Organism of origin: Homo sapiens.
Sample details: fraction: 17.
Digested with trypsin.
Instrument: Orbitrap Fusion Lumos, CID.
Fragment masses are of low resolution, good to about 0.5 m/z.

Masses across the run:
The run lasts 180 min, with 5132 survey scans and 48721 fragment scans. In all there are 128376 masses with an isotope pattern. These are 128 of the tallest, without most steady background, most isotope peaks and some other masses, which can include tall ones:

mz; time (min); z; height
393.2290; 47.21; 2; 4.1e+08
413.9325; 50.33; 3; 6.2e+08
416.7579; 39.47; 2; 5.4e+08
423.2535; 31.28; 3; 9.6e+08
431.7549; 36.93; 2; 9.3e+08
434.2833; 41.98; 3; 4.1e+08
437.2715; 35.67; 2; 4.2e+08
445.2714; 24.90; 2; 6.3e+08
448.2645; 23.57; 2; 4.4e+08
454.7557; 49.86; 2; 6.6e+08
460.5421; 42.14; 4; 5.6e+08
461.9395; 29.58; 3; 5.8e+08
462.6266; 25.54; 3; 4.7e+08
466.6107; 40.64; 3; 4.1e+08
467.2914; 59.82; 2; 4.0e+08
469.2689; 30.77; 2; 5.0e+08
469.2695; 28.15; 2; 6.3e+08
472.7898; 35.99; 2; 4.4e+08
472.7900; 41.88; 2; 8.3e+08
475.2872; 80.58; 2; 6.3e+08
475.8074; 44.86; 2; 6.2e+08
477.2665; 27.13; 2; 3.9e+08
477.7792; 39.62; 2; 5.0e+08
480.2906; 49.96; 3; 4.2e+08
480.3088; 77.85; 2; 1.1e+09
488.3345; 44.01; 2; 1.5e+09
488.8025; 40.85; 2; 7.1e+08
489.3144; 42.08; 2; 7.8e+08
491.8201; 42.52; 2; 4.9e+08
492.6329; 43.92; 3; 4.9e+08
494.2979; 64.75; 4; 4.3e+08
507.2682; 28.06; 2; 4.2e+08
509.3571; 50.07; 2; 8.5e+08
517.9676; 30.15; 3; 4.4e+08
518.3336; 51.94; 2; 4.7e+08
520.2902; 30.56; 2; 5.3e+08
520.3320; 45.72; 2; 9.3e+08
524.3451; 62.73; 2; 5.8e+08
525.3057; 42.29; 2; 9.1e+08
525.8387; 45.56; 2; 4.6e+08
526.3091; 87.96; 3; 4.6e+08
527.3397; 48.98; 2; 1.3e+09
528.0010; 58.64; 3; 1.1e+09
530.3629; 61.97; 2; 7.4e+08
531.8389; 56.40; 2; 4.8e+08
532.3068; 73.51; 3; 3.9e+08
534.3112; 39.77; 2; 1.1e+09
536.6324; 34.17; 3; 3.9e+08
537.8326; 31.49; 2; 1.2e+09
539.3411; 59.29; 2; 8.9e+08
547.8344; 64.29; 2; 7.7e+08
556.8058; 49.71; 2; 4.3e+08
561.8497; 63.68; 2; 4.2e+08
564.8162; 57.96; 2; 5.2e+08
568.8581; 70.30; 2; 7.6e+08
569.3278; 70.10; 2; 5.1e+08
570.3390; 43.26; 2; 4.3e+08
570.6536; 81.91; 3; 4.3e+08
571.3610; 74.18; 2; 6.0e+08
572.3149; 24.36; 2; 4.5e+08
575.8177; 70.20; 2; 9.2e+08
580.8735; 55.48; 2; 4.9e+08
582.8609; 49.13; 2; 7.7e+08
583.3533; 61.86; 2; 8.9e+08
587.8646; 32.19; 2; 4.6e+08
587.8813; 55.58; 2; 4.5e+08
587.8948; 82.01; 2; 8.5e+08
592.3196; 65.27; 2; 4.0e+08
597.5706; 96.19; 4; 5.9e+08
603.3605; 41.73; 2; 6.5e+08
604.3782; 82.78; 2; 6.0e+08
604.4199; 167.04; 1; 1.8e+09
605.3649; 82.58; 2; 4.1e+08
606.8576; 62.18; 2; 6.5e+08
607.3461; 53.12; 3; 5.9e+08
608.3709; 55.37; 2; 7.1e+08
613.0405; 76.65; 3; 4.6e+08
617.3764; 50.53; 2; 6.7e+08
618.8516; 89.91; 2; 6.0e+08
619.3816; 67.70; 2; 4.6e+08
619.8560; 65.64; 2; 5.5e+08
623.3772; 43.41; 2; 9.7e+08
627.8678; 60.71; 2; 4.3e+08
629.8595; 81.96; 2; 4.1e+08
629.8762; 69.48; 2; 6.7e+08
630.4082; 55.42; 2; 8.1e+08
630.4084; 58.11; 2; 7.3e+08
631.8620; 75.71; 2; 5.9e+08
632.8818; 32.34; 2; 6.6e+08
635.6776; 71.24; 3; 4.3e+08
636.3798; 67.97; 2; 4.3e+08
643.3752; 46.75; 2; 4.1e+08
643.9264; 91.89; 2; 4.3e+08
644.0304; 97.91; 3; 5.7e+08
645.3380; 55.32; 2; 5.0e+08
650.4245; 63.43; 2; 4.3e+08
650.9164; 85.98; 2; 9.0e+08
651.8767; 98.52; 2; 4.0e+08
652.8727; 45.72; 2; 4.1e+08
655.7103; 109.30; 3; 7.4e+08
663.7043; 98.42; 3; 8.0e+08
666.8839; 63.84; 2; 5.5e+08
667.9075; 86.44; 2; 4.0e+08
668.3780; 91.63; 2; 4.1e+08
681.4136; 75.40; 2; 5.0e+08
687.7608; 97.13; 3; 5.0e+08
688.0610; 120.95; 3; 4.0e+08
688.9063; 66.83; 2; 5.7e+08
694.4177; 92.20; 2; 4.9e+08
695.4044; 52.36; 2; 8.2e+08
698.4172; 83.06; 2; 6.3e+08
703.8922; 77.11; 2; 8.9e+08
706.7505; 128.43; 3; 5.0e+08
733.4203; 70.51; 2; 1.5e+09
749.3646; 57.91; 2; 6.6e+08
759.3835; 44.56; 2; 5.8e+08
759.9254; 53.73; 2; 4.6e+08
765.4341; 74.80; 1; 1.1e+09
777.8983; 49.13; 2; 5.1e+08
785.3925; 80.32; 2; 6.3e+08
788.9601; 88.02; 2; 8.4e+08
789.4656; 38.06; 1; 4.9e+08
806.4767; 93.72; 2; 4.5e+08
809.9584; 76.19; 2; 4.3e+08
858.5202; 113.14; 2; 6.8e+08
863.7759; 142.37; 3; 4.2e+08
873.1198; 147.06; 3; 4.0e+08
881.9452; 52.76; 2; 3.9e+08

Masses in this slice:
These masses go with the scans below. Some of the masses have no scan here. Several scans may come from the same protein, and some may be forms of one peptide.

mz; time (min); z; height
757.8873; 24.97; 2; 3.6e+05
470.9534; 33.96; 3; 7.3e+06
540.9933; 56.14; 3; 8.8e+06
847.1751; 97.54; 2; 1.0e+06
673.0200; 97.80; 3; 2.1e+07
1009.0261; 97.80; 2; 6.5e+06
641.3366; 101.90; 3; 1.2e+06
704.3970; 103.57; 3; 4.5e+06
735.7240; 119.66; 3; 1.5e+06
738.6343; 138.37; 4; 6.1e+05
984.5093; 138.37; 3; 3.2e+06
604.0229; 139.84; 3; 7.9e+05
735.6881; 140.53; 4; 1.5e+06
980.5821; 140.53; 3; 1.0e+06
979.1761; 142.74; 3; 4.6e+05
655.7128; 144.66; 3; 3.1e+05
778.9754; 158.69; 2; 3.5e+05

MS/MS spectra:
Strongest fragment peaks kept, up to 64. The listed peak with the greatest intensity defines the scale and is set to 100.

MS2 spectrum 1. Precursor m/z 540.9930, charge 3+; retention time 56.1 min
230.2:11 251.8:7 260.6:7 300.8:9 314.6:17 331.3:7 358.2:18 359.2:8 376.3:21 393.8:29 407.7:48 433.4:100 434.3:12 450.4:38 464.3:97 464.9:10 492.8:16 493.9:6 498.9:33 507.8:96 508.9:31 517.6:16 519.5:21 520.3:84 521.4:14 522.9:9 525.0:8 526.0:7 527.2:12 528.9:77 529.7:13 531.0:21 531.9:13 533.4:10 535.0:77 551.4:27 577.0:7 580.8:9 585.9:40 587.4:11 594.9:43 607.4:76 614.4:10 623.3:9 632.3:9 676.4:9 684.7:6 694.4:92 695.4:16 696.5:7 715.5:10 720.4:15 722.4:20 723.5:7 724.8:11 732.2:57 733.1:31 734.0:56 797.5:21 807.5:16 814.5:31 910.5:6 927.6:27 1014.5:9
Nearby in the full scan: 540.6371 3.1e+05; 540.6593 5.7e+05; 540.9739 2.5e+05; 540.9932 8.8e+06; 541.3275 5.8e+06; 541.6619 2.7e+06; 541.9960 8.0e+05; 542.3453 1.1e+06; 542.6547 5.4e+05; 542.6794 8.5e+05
Peptide call: [TMT6plex]-RIESVLSSSGK[TMT6plex]
How sure: confident
Source protein: Ganglioside GM2 activator (GM2A, P17900)
Fragment annotation:
mz,ion
260.6,y3++
314.6,b3++
376.3,y1
407.7,b5++
433.4,y2
434.3,y2 iso1
464.3,b6++
498.9,b7-H2O++
507.8,b7++
520.3,y3
521.4,y3 iso1
535.0,precursor-H2O+++
551.4,b8++
585.9,b9-H2O++
594.9,b9++
607.4,y4
614.4,b10-H2O++
623.3,b10++
676.4,y5-H2O
694.4,y5
695.4,y5 iso1
715.5,b4
797.5,b5-NH3
807.5,y6
814.5,b5
910.5,b6-NH3
927.6,b6
1014.5,b7

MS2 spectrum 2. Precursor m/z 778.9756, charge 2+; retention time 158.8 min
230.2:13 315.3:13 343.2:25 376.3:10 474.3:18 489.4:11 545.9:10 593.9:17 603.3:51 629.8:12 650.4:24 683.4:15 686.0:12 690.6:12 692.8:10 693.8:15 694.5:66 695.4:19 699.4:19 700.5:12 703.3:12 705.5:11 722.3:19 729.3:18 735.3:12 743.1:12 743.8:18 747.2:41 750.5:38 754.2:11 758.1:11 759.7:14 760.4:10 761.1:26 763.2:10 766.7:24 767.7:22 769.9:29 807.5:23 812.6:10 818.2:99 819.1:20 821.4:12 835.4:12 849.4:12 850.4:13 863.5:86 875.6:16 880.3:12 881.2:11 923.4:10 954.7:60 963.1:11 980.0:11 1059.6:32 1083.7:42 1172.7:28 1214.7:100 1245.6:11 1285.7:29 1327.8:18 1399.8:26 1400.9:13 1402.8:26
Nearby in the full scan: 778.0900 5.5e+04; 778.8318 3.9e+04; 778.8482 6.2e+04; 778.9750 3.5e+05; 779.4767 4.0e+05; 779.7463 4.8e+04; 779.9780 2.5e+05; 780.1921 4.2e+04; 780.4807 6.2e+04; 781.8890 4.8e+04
Peptide call: [TMT6plex]-IMEFLPVLLPR
How sure: confident
Source protein: DNA helicase B (HELB, Q8NG08)
Fragment annotation:
mz,ion
315.3,a1
343.2,b1
474.3,b2
603.3,b3
694.5,y6
695.4,y6 iso1
750.5,b4
769.9,precursor-H2O++
807.5,y7
863.5,b5
954.7,y8
1059.6,b7
1083.7,y9
1172.7,b8
1214.7,y10
1285.7,b9

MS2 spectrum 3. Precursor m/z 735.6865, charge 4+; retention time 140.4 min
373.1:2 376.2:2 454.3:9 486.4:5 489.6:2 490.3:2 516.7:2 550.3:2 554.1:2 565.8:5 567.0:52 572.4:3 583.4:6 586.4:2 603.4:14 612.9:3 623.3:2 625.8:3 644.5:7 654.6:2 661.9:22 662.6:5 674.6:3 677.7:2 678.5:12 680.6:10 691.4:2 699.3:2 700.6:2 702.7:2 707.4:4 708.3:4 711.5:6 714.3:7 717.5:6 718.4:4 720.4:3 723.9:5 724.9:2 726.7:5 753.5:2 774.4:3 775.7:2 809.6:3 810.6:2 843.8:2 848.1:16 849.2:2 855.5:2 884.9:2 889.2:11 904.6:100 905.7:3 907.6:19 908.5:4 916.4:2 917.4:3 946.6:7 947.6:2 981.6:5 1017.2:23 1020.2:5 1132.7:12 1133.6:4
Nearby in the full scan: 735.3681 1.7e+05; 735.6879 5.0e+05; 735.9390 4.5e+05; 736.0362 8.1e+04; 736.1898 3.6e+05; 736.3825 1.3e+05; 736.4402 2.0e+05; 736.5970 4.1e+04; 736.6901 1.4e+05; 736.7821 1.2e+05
Peptide call: [TMT6plex]-TC[Carbamidomethyl]LITFK[TMT6plex]PGAFIPGAPVQPVVLR
How sure: confident
Source protein: Lysophosphatidylcholine acyltransferase 1 (LPCAT1, Q8NF37)
Fragment annotation:
mz,ion
454.3,y8++
486.4,y4
567.0,y11++
583.4,y5
586.4,b3-H2O
661.9,b7++
711.5,y6
717.5,b4
809.6,y16++
848.1,b11++
904.6,b12++
907.6,y8
908.5,y8 iso1
981.6,b14++
1017.2,b15++
1132.7,y11
1133.6,y11 iso1

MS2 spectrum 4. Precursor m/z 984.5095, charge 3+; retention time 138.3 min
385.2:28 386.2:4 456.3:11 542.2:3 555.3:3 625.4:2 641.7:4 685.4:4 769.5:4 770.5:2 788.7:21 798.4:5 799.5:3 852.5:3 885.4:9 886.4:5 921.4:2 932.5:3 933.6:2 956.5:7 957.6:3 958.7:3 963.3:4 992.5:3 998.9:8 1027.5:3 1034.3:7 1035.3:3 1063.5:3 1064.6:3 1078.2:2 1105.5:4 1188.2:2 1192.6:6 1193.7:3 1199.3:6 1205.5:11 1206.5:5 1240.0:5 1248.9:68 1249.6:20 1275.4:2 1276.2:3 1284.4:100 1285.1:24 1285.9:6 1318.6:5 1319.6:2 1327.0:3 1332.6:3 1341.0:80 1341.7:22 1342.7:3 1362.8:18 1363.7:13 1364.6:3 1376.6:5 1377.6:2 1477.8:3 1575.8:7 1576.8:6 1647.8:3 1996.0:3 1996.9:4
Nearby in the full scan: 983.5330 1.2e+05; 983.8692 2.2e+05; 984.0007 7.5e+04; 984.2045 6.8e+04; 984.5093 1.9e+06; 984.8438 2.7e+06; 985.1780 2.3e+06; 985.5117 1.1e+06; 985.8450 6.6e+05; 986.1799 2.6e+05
Peptide call: [TMT6plex]-QALVQYMEGLNVADYAASDQVALPR
How sure: confident
Source protein: Zinc finger CCCH domain-containing protein 7B (ZC3H7B, Q9UGR2)
Fragment annotation:
mz,ion
385.2,y3
386.2,y3 iso1
456.3,y4
542.2,b3
555.3,y5
769.5,b5
770.5,b5 iso1
788.7,b12++
798.4,y7
799.5,y7 iso1
885.4,y8
886.4,y8 iso1
932.5,b6
956.5,y9
957.6,y9 iso1
1027.5,y10
1063.5,b7
1192.6,b8
1193.7,b8 iso1
1205.5,y22++
1248.9,b21++
1249.6,b9
1284.4,b22++
1341.0,b23++
1362.8,b10
1363.7,b10 iso1
1376.6,y13
1377.6,y13 iso1
1575.8,b12
1576.8,b12 iso1
1996.0,b16
1996.9,b16 iso1

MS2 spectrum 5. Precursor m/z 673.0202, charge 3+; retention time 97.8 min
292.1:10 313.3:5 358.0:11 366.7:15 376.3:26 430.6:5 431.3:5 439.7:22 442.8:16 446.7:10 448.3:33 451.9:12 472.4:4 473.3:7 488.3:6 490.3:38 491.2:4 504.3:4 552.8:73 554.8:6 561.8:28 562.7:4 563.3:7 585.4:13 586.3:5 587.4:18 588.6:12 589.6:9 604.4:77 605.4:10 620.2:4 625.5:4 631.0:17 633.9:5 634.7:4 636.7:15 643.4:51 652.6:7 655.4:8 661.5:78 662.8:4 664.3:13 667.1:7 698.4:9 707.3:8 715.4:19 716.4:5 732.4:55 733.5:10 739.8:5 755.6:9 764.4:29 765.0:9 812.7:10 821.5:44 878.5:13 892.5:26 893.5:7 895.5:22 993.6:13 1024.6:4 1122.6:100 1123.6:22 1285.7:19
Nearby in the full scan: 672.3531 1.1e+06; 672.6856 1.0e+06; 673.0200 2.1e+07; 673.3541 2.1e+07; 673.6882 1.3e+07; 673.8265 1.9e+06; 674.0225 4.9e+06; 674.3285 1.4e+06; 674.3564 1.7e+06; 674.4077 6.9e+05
Peptide call: [TMT6plex]-IELFC[Carbamidomethyl]TEYQNNK[TMT6plex]
How sure: confident
Source protein: COMM domain-containing protein 3 (COMMD3, Q9UBI1)
Fragment annotation:
mz,ion
366.7,y4++ or b4++
376.3,y1
446.7,b5++
448.3,y5++
473.3,y2-NH3
488.3,b6-H2O++
490.3,y2
491.2,y2 iso1
552.8,b7-H2O++
561.8,b7++
563.3,y7++
585.4,b3
587.4,y3-NH3
604.4,y3
605.4,y3 iso1
643.4,y8++ or b8++
667.1,precursor-H2O+++
698.4,b9-H2O++
707.3,b9++
715.4,y4-NH3 or b4-NH3
732.4,y4 or b4
755.6,b10-H2O++
764.4,b10++ or y10-H2O++
821.5,b11++
878.5,y5-NH3
892.5,b5
893.5,b5 iso1
895.5,y5
993.6,b6
1024.6,y6
1122.6,b7
1123.6,b7 iso1
1285.7,y8 or b8

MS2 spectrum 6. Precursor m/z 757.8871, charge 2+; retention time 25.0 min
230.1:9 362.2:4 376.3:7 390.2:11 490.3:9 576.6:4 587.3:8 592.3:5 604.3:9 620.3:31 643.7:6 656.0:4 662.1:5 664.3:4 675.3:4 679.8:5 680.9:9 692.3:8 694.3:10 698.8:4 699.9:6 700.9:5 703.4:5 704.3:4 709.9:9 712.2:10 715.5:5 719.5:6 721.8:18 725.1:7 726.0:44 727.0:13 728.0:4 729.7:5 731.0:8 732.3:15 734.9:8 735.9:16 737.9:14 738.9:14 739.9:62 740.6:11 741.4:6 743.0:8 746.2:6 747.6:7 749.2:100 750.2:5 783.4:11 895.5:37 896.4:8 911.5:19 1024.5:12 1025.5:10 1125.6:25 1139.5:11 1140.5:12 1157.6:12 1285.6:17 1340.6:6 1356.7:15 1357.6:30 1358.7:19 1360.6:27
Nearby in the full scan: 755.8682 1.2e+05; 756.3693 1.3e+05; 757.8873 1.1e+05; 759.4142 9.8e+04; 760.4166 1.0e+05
Relative to scan 5, the neutral mass is about 502.28 Da lighter. The peaks in common include that scan's y1, y2, y3, y5 and y6. Moved by the same mass: scan 5's b5 to 390.2 (b1 here), b7 to 620.3 (b3 here).
Peptide call: [TMT6plex]-C[Carbamidomethyl]TEYQNNK[TMT6plex]
How sure: confident
Source protein: COMM domain-containing protein 3 (COMMD3, Q9UBI1)
Fragment annotation:
mz,ion
362.2,a1
376.3,y1
390.2,b1
490.3,y2
587.3,y3-NH3
592.3,a3
604.3,y3
620.3,b3
715.5,y4-NH3
732.3,y4
749.2,precursor-H2O++
783.4,b4
895.5,y5
896.4,y5 iso1
911.5,b5
1024.5,y6
1125.6,y7
1139.5,b7

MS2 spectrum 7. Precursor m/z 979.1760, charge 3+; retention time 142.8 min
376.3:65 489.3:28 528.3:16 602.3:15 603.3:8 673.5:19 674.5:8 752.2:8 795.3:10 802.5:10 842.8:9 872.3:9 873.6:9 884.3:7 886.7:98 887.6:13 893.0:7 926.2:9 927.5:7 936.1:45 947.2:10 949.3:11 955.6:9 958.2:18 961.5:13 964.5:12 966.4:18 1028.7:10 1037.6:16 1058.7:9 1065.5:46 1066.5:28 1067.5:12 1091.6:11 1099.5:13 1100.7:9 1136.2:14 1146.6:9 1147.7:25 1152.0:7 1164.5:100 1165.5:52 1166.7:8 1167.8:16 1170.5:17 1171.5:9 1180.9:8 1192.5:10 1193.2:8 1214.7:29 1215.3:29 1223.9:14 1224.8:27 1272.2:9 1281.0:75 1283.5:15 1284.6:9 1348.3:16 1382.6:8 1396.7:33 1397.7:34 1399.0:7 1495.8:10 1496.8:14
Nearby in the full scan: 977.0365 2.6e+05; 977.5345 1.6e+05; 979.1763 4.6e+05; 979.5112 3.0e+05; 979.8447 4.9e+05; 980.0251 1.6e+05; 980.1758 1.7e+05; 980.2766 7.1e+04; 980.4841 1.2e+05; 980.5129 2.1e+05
Peptide call: [TMT6plex]-NAIDDGC[Trioxidation]VVPGAGAVEVAM[Oxidation]AEALIK[TMT6plex]
How sure: likely
Source protein: T-complex protein 1 subunit zeta (CCT6A, P40227), if the peptide is right
Fragment annotation:
mz,ion
376.3,y1
489.3,y2
528.3,b3
602.3,y3
673.5,y4
674.5,y4 iso1
802.5,y5
873.6,y6 or b16++
886.7,y16++
936.1,y17++
949.3,b7-NH3 or b18-H2O++
966.4,b7
1058.7,b20-H2O++
1065.5,b8
1066.5,b8 iso1
1091.6,y8
1164.5,b9
1165.5,b9 iso1
1167.8,b22++
1281.0,b24++

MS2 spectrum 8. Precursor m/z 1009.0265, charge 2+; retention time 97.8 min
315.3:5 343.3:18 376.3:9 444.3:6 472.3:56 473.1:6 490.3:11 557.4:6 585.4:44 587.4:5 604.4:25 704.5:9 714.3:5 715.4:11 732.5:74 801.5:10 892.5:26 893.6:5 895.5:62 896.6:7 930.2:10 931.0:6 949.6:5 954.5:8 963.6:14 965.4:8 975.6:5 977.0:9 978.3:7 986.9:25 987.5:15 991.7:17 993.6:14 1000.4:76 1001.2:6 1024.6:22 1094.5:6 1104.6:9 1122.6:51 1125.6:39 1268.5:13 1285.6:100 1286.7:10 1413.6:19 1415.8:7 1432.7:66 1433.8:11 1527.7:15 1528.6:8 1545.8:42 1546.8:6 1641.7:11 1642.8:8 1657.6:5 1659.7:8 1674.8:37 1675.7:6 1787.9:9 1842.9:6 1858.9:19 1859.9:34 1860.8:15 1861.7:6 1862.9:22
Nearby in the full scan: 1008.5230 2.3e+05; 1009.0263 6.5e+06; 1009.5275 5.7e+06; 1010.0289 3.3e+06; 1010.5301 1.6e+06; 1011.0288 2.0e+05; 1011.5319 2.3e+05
The same neutral mass as scan 5, at another charge and at about the same time. Shared peaks include scan 5's b5, b6, b7, y1, y2, y3, y5 and y6.
Peptide call: [TMT6plex]-IELFC[Carbamidomethyl]TEYQNNK[TMT6plex]
How sure: confident
Source protein: COMM domain-containing protein 3 (COMMD3, Q9UBI1)
Fragment annotation:
mz,ion
315.3,a1
343.3,b1
376.3,y1
444.3,a2
472.3,b2
490.3,y2
557.4,a3
585.4,b3
587.4,y3-NH3
604.4,y3
704.5,a4
715.4,y4-NH3 or b4-NH3
732.5,y4 or b4
892.5,b5
893.6,b5 iso1
895.5,y5
896.6,y5 iso1
975.6,b6-H2O
993.6,b6
1000.4,precursor-H2O++
1024.6,y6
1094.5,a7
1104.6,b7-H2O
1122.6,b7
1125.6,y7
1268.5,y8-NH3
1285.6,y8
1286.7,y8 iso1
1413.6,b9
1415.8,y9-NH3
1432.7,y9
1433.8,y9 iso1
1527.7,b10
1528.6,b10 iso1
1545.8,y10
1546.8,y10 iso1
1641.7,b11
1642.8,b11 iso1
1657.6,y11-NH3
1674.8,y11
1675.7,y11 iso1

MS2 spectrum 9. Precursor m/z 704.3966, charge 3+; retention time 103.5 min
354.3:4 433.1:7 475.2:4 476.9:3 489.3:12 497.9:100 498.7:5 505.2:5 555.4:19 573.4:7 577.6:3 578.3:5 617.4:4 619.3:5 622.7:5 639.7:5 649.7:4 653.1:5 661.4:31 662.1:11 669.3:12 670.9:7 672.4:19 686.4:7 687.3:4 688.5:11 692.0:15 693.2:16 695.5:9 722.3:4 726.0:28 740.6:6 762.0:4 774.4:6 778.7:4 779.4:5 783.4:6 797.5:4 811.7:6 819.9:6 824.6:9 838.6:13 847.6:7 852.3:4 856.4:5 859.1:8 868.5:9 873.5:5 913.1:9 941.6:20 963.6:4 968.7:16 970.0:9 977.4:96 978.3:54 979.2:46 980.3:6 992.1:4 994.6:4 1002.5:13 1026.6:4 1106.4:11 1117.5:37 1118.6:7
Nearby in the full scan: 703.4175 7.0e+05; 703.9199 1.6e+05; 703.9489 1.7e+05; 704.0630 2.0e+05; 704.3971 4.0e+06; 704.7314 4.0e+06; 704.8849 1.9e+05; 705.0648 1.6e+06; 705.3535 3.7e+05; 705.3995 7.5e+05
Peptide call: [TMT6plex]-GMQDLVEDFK[TMT6plex]NK[TMT6plex]
How sure: confident
Source protein: Keratin, type II cytoskeletal 6A (KRT6A, P02538) (or a close relative)
Fragment annotation:
mz,ion
497.9,y4++
555.4,y5++
661.4,b4
669.3,y7++
726.0,y8++
774.4,b5
811.7,b10++
838.6,y10-H2O++
868.5,b11++
873.5,b6
913.1,y11++
994.6,y4
1002.5,b7
1117.5,b8
1118.6,b8 iso1

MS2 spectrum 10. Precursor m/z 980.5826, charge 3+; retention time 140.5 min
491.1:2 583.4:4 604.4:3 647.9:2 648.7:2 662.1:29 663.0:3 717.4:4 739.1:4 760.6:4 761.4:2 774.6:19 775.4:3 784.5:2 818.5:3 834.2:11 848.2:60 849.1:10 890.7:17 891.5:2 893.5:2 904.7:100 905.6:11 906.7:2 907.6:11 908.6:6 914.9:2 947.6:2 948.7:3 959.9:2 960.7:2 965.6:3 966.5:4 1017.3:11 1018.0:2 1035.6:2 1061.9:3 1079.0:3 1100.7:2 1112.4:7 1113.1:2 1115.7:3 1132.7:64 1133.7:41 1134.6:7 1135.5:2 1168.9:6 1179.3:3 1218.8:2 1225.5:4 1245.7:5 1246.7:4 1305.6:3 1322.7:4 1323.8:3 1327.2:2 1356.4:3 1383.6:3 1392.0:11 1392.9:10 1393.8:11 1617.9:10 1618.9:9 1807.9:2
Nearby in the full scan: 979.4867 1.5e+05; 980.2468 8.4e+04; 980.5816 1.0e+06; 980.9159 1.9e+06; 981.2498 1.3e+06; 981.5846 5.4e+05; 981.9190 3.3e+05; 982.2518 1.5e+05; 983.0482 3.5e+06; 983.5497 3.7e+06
The same neutral mass as scan 3, in a different charge state and at about the same time. Shared peaks include scan 3's b4, b7++, b11++, b12++, b15++, y5, y8 and y11.
Peptide call: [TMT6plex]-TC[Carbamidomethyl]LITFK[TMT6plex]PGAFIPGAPVQPVVLR
How sure: confident
Source protein: Lysophosphatidylcholine acyltransferase 1 (LPCAT1, Q8NF37)
Fragment annotation:
mz,ion
491.1,b2
583.4,y5
604.4,b3
662.1,b7++
717.4,b4
739.1,b9++
774.6,b10++
818.5,b5
848.2,b11++
904.7,b12++
907.6,y8
908.6,y8 iso1
965.6,b6
1017.3,b15++
1035.6,y10
1061.9,y18++
1112.4,y19++
1132.7,y11
1133.7,y11 iso1
1168.9,y20++
1179.3,b18++
1225.5,y21++
1245.7,y12
1246.7,y12 iso1
1322.7,b7
1323.8,b7 iso1
1383.6,b22++
1617.9,y16
1618.9,y16 iso1

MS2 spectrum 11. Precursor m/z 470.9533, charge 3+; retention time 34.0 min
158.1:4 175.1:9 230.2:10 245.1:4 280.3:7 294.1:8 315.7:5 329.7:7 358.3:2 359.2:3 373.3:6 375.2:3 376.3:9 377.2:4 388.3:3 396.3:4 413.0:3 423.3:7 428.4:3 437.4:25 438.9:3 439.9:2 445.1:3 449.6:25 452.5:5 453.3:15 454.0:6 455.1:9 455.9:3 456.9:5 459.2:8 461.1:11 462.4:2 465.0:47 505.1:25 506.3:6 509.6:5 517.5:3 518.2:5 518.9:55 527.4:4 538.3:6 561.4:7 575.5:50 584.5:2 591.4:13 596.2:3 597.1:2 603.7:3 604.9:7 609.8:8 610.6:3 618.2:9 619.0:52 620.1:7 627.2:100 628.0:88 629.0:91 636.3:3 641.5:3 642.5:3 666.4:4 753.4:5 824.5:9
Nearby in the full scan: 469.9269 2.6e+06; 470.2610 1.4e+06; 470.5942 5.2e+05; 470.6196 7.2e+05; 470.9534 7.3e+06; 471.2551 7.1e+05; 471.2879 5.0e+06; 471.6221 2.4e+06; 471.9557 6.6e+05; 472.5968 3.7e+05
Peptide call: [TMT6plex]-K[TMT6plex]ASQYLSR
How sure: confident
Source protein: Ankyrin repeat domain-containing protein SOWAHC (SOWAHC, Q53LP3)
Fragment annotation:
mz,ion
175.1,y1
294.1,b1++
375.2,y3
437.4,b4++
465.0,precursor-H2O+++
518.9,b5++
538.3,y4
575.5,b6++
619.0,b7++
666.4,y5
753.4,y6
824.5,y7

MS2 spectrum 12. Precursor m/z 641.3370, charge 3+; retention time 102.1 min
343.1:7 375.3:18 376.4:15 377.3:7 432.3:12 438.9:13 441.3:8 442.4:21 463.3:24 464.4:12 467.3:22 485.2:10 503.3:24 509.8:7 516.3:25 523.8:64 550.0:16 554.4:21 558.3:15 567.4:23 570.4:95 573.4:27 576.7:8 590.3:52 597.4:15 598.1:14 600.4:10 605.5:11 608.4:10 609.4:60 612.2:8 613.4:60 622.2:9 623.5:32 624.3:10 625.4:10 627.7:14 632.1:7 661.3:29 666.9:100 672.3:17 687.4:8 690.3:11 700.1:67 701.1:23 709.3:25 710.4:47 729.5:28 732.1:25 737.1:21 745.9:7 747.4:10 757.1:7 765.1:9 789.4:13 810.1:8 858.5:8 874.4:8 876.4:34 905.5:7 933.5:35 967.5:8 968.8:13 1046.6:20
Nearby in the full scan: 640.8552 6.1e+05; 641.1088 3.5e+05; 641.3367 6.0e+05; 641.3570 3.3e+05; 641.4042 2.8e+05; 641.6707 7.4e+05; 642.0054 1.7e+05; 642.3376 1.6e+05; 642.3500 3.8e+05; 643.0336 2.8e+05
Peptide call: [TMT6plex]-LQEFWISQASAEQR
How sure: confident
Source protein: Probable ATP-dependent RNA helicase DHX34 (DHX34, Q14147)
Fragment annotation:
mz,ion
343.1,b1
432.3,y3
438.9,y8++
503.3,y4
523.8,b6++
558.3,b7-H2O++
567.4,b7++
590.3,y5
600.4,b3
661.3,y6
666.9,b9++
710.4,b10++
737.1,b11-H2O++
745.9,b11++
747.4,b4
789.4,y7
858.5,y8-H2O
874.4,b13++
876.4,y8
905.5,a5
933.5,b5
1046.6,b6

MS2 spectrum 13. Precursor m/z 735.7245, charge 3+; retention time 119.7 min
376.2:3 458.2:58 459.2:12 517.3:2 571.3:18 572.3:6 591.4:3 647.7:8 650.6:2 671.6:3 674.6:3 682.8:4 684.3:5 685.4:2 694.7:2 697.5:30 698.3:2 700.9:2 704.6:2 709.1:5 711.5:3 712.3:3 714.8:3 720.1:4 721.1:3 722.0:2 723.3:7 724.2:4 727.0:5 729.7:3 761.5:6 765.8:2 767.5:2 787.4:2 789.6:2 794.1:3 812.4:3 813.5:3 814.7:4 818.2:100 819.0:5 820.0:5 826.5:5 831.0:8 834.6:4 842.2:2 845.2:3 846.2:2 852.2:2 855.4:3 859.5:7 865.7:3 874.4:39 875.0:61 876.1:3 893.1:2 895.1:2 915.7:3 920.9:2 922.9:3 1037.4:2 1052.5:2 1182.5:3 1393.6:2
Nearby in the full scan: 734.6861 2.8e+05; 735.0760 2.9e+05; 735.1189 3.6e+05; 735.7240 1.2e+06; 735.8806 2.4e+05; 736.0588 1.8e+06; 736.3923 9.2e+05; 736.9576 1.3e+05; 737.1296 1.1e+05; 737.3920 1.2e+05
Peptide call: [TMT6plex]-DSAVASEYELVQLLPGER
How sure: probable
Source protein: Ral guanine nucleotide dissociation stimulator-like 2 (RGL2, O15211)
Fragment annotation:
mz,ion
458.2,y4
459.2,y4 iso1
571.3,y5
572.3,y5 iso1
591.4,b9++
647.7,b10++
684.3,y6
685.4,y6 iso1
697.5,b11++
723.3,y12++
761.5,b12++
812.4,y7
818.2,b13++
874.4,b14++
1052.5,b8
1393.6,b11

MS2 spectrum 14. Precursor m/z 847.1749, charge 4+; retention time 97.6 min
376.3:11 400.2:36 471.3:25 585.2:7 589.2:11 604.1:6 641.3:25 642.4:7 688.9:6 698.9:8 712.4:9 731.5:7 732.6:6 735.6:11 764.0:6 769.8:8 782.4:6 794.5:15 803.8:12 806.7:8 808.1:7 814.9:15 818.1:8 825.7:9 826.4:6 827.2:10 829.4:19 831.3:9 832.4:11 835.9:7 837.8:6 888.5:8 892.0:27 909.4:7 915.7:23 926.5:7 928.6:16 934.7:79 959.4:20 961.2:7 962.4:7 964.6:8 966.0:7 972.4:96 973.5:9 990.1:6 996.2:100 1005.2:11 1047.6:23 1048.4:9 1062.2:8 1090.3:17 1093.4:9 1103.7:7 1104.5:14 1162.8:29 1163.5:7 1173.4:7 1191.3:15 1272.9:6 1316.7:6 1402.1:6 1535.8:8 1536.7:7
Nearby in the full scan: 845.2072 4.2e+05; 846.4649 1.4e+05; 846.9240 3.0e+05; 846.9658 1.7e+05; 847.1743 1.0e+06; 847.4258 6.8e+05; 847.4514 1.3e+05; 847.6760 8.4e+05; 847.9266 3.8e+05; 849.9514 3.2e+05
Peptide call: no peptide assigned

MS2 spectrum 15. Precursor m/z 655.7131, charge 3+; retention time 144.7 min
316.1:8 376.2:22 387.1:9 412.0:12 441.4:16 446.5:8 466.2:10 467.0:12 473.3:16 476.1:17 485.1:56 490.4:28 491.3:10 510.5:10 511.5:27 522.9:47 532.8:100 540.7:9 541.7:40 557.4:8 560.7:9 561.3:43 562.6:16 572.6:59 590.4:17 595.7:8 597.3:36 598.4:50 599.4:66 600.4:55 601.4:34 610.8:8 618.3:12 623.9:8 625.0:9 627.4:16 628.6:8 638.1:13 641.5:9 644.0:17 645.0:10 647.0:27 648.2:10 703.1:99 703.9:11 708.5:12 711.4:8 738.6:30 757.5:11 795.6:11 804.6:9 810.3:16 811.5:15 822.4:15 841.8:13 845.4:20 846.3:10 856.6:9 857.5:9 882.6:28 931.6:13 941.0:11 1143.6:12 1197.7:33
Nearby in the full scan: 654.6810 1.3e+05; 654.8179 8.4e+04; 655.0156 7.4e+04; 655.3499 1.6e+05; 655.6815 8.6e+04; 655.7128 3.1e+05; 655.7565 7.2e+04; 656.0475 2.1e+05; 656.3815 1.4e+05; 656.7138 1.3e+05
Peptide call: [TMT6plex]-QELLAM[Oxidation]LVNFANK[TMT6plex]
How sure: confident
Source protein: Ankyrin repeat domain-containing protein SOWAHC (SOWAHC, Q53LP3)
Fragment annotation:
mz,ion
376.2,y1
412.0,y5++
466.2,b6++
473.3,y2-NH3
490.4,y2
491.3,y2 iso1
522.9,b7++
561.3,y3
572.6,b8++
703.1,b10++
708.5,y4
738.6,b11++
795.6,b12++ or y12-H2O++
804.6,y12++
822.4,y5
931.6,b6
1143.6,b8

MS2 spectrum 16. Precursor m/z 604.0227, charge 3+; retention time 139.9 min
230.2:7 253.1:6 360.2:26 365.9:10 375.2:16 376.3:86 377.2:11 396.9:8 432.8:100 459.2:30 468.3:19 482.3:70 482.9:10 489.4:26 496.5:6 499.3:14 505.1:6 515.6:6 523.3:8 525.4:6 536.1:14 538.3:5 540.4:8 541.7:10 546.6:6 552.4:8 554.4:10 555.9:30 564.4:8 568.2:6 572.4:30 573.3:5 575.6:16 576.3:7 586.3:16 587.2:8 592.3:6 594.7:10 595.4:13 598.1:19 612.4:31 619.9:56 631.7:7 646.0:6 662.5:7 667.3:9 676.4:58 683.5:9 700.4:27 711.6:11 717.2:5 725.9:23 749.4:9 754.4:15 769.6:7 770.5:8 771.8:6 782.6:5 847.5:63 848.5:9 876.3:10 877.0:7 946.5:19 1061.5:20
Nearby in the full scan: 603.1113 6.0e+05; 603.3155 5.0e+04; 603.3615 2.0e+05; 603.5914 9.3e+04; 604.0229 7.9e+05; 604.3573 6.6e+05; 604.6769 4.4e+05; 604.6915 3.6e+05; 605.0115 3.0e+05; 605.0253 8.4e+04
Peptide call: [TMT6plex]-VGLIHDVFQLVGAGR
How sure: confident
Source protein: Endoplasmic reticulum aminopeptidase 2 (ERAP2, Q6P179)
Fragment annotation:
mz,ion
230.2,y5++
360.2,y4
375.2,b5++
432.8,b6++
459.2,y5
482.3,b7++
499.3,b3
554.4,y6-H2O
555.9,b8++
572.4,y6
573.3,y6 iso1
598.1,precursor-H2O+++
612.4,b4
619.9,b9++
676.4,b10++
700.4,y7
725.9,b11++
749.4,b5
754.4,b12++
847.5,y8
848.5,y8 iso1
946.5,y9
1061.5,y10

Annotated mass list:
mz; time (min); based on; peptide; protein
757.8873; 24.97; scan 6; [TMT6plex]-C[Carbamidomethyl]TEYQNNK[TMT6plex]; COMMD3
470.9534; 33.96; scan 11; [TMT6plex]-K[TMT6plex]ASQYLSR; SOWAHC
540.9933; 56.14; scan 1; [TMT6plex]-RIESVLSSSGK[TMT6plex]; GM2A
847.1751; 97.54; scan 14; no label; -
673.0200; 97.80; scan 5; [TMT6plex]-IELFC[Carbamidomethyl]TEYQNNK[TMT6plex]; COMMD3
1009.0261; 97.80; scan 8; [TMT6plex]-IELFC[Carbamidomethyl]TEYQNNK[TMT6plex]; COMMD3
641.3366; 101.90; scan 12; [TMT6plex]-LQEFWISQASAEQR; DHX34
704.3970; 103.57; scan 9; [TMT6plex]-GMQDLVEDFK[TMT6plex]NK[TMT6plex]; KRT6A (or a close relative)
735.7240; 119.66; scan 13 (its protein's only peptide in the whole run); [TMT6plex]-DSAVASEYELVQLLPGER; RGL2 (rests on one peptide)
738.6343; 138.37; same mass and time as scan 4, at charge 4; [TMT6plex]-QALVQYMEGLNVADYAASDQVALPR; ZC3H7B
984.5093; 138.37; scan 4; [TMT6plex]-QALVQYMEGLNVADYAASDQVALPR; ZC3H7B
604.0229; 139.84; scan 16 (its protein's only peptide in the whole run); [TMT6plex]-VGLIHDVFQLVGAGR; ERAP2 (rests on one peptide)
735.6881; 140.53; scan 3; [TMT6plex]-TC[Carbamidomethyl]LITFK[TMT6plex]PGAFIPGAPVQPVVLR; LPCAT1
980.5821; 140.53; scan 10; [TMT6plex]-TC[Carbamidomethyl]LITFK[TMT6plex]PGAFIPGAPVQPVVLR; LPCAT1
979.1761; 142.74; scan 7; [TMT6plex]-NAIDDGC[Trioxidation]VVPGAGAVEVAM[Oxidation]AEALIK[TMT6plex] (uncertain); CCT6A, if the peptide is right
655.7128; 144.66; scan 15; [TMT6plex]-QELLAM[Oxidation]LVNFANK[TMT6plex]; SOWAHC
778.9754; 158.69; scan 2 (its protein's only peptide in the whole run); [TMT6plex]-IMEFLPVLLPR; HELB (rests on one peptide)

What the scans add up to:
- Scans 5, 6 and 8: 2 peptides of COMM domain-containing protein 3 (COMMD3, Q9UBI1). These scans cover residues 97-108 of its 195 residues.
- Scans 11 and 15: 2 peptides of Ankyrin repeat domain-containing protein SOWAHC (SOWAHC, Q53LP3). These scans cover residues 315-327 and 377-384 of its 525 residues.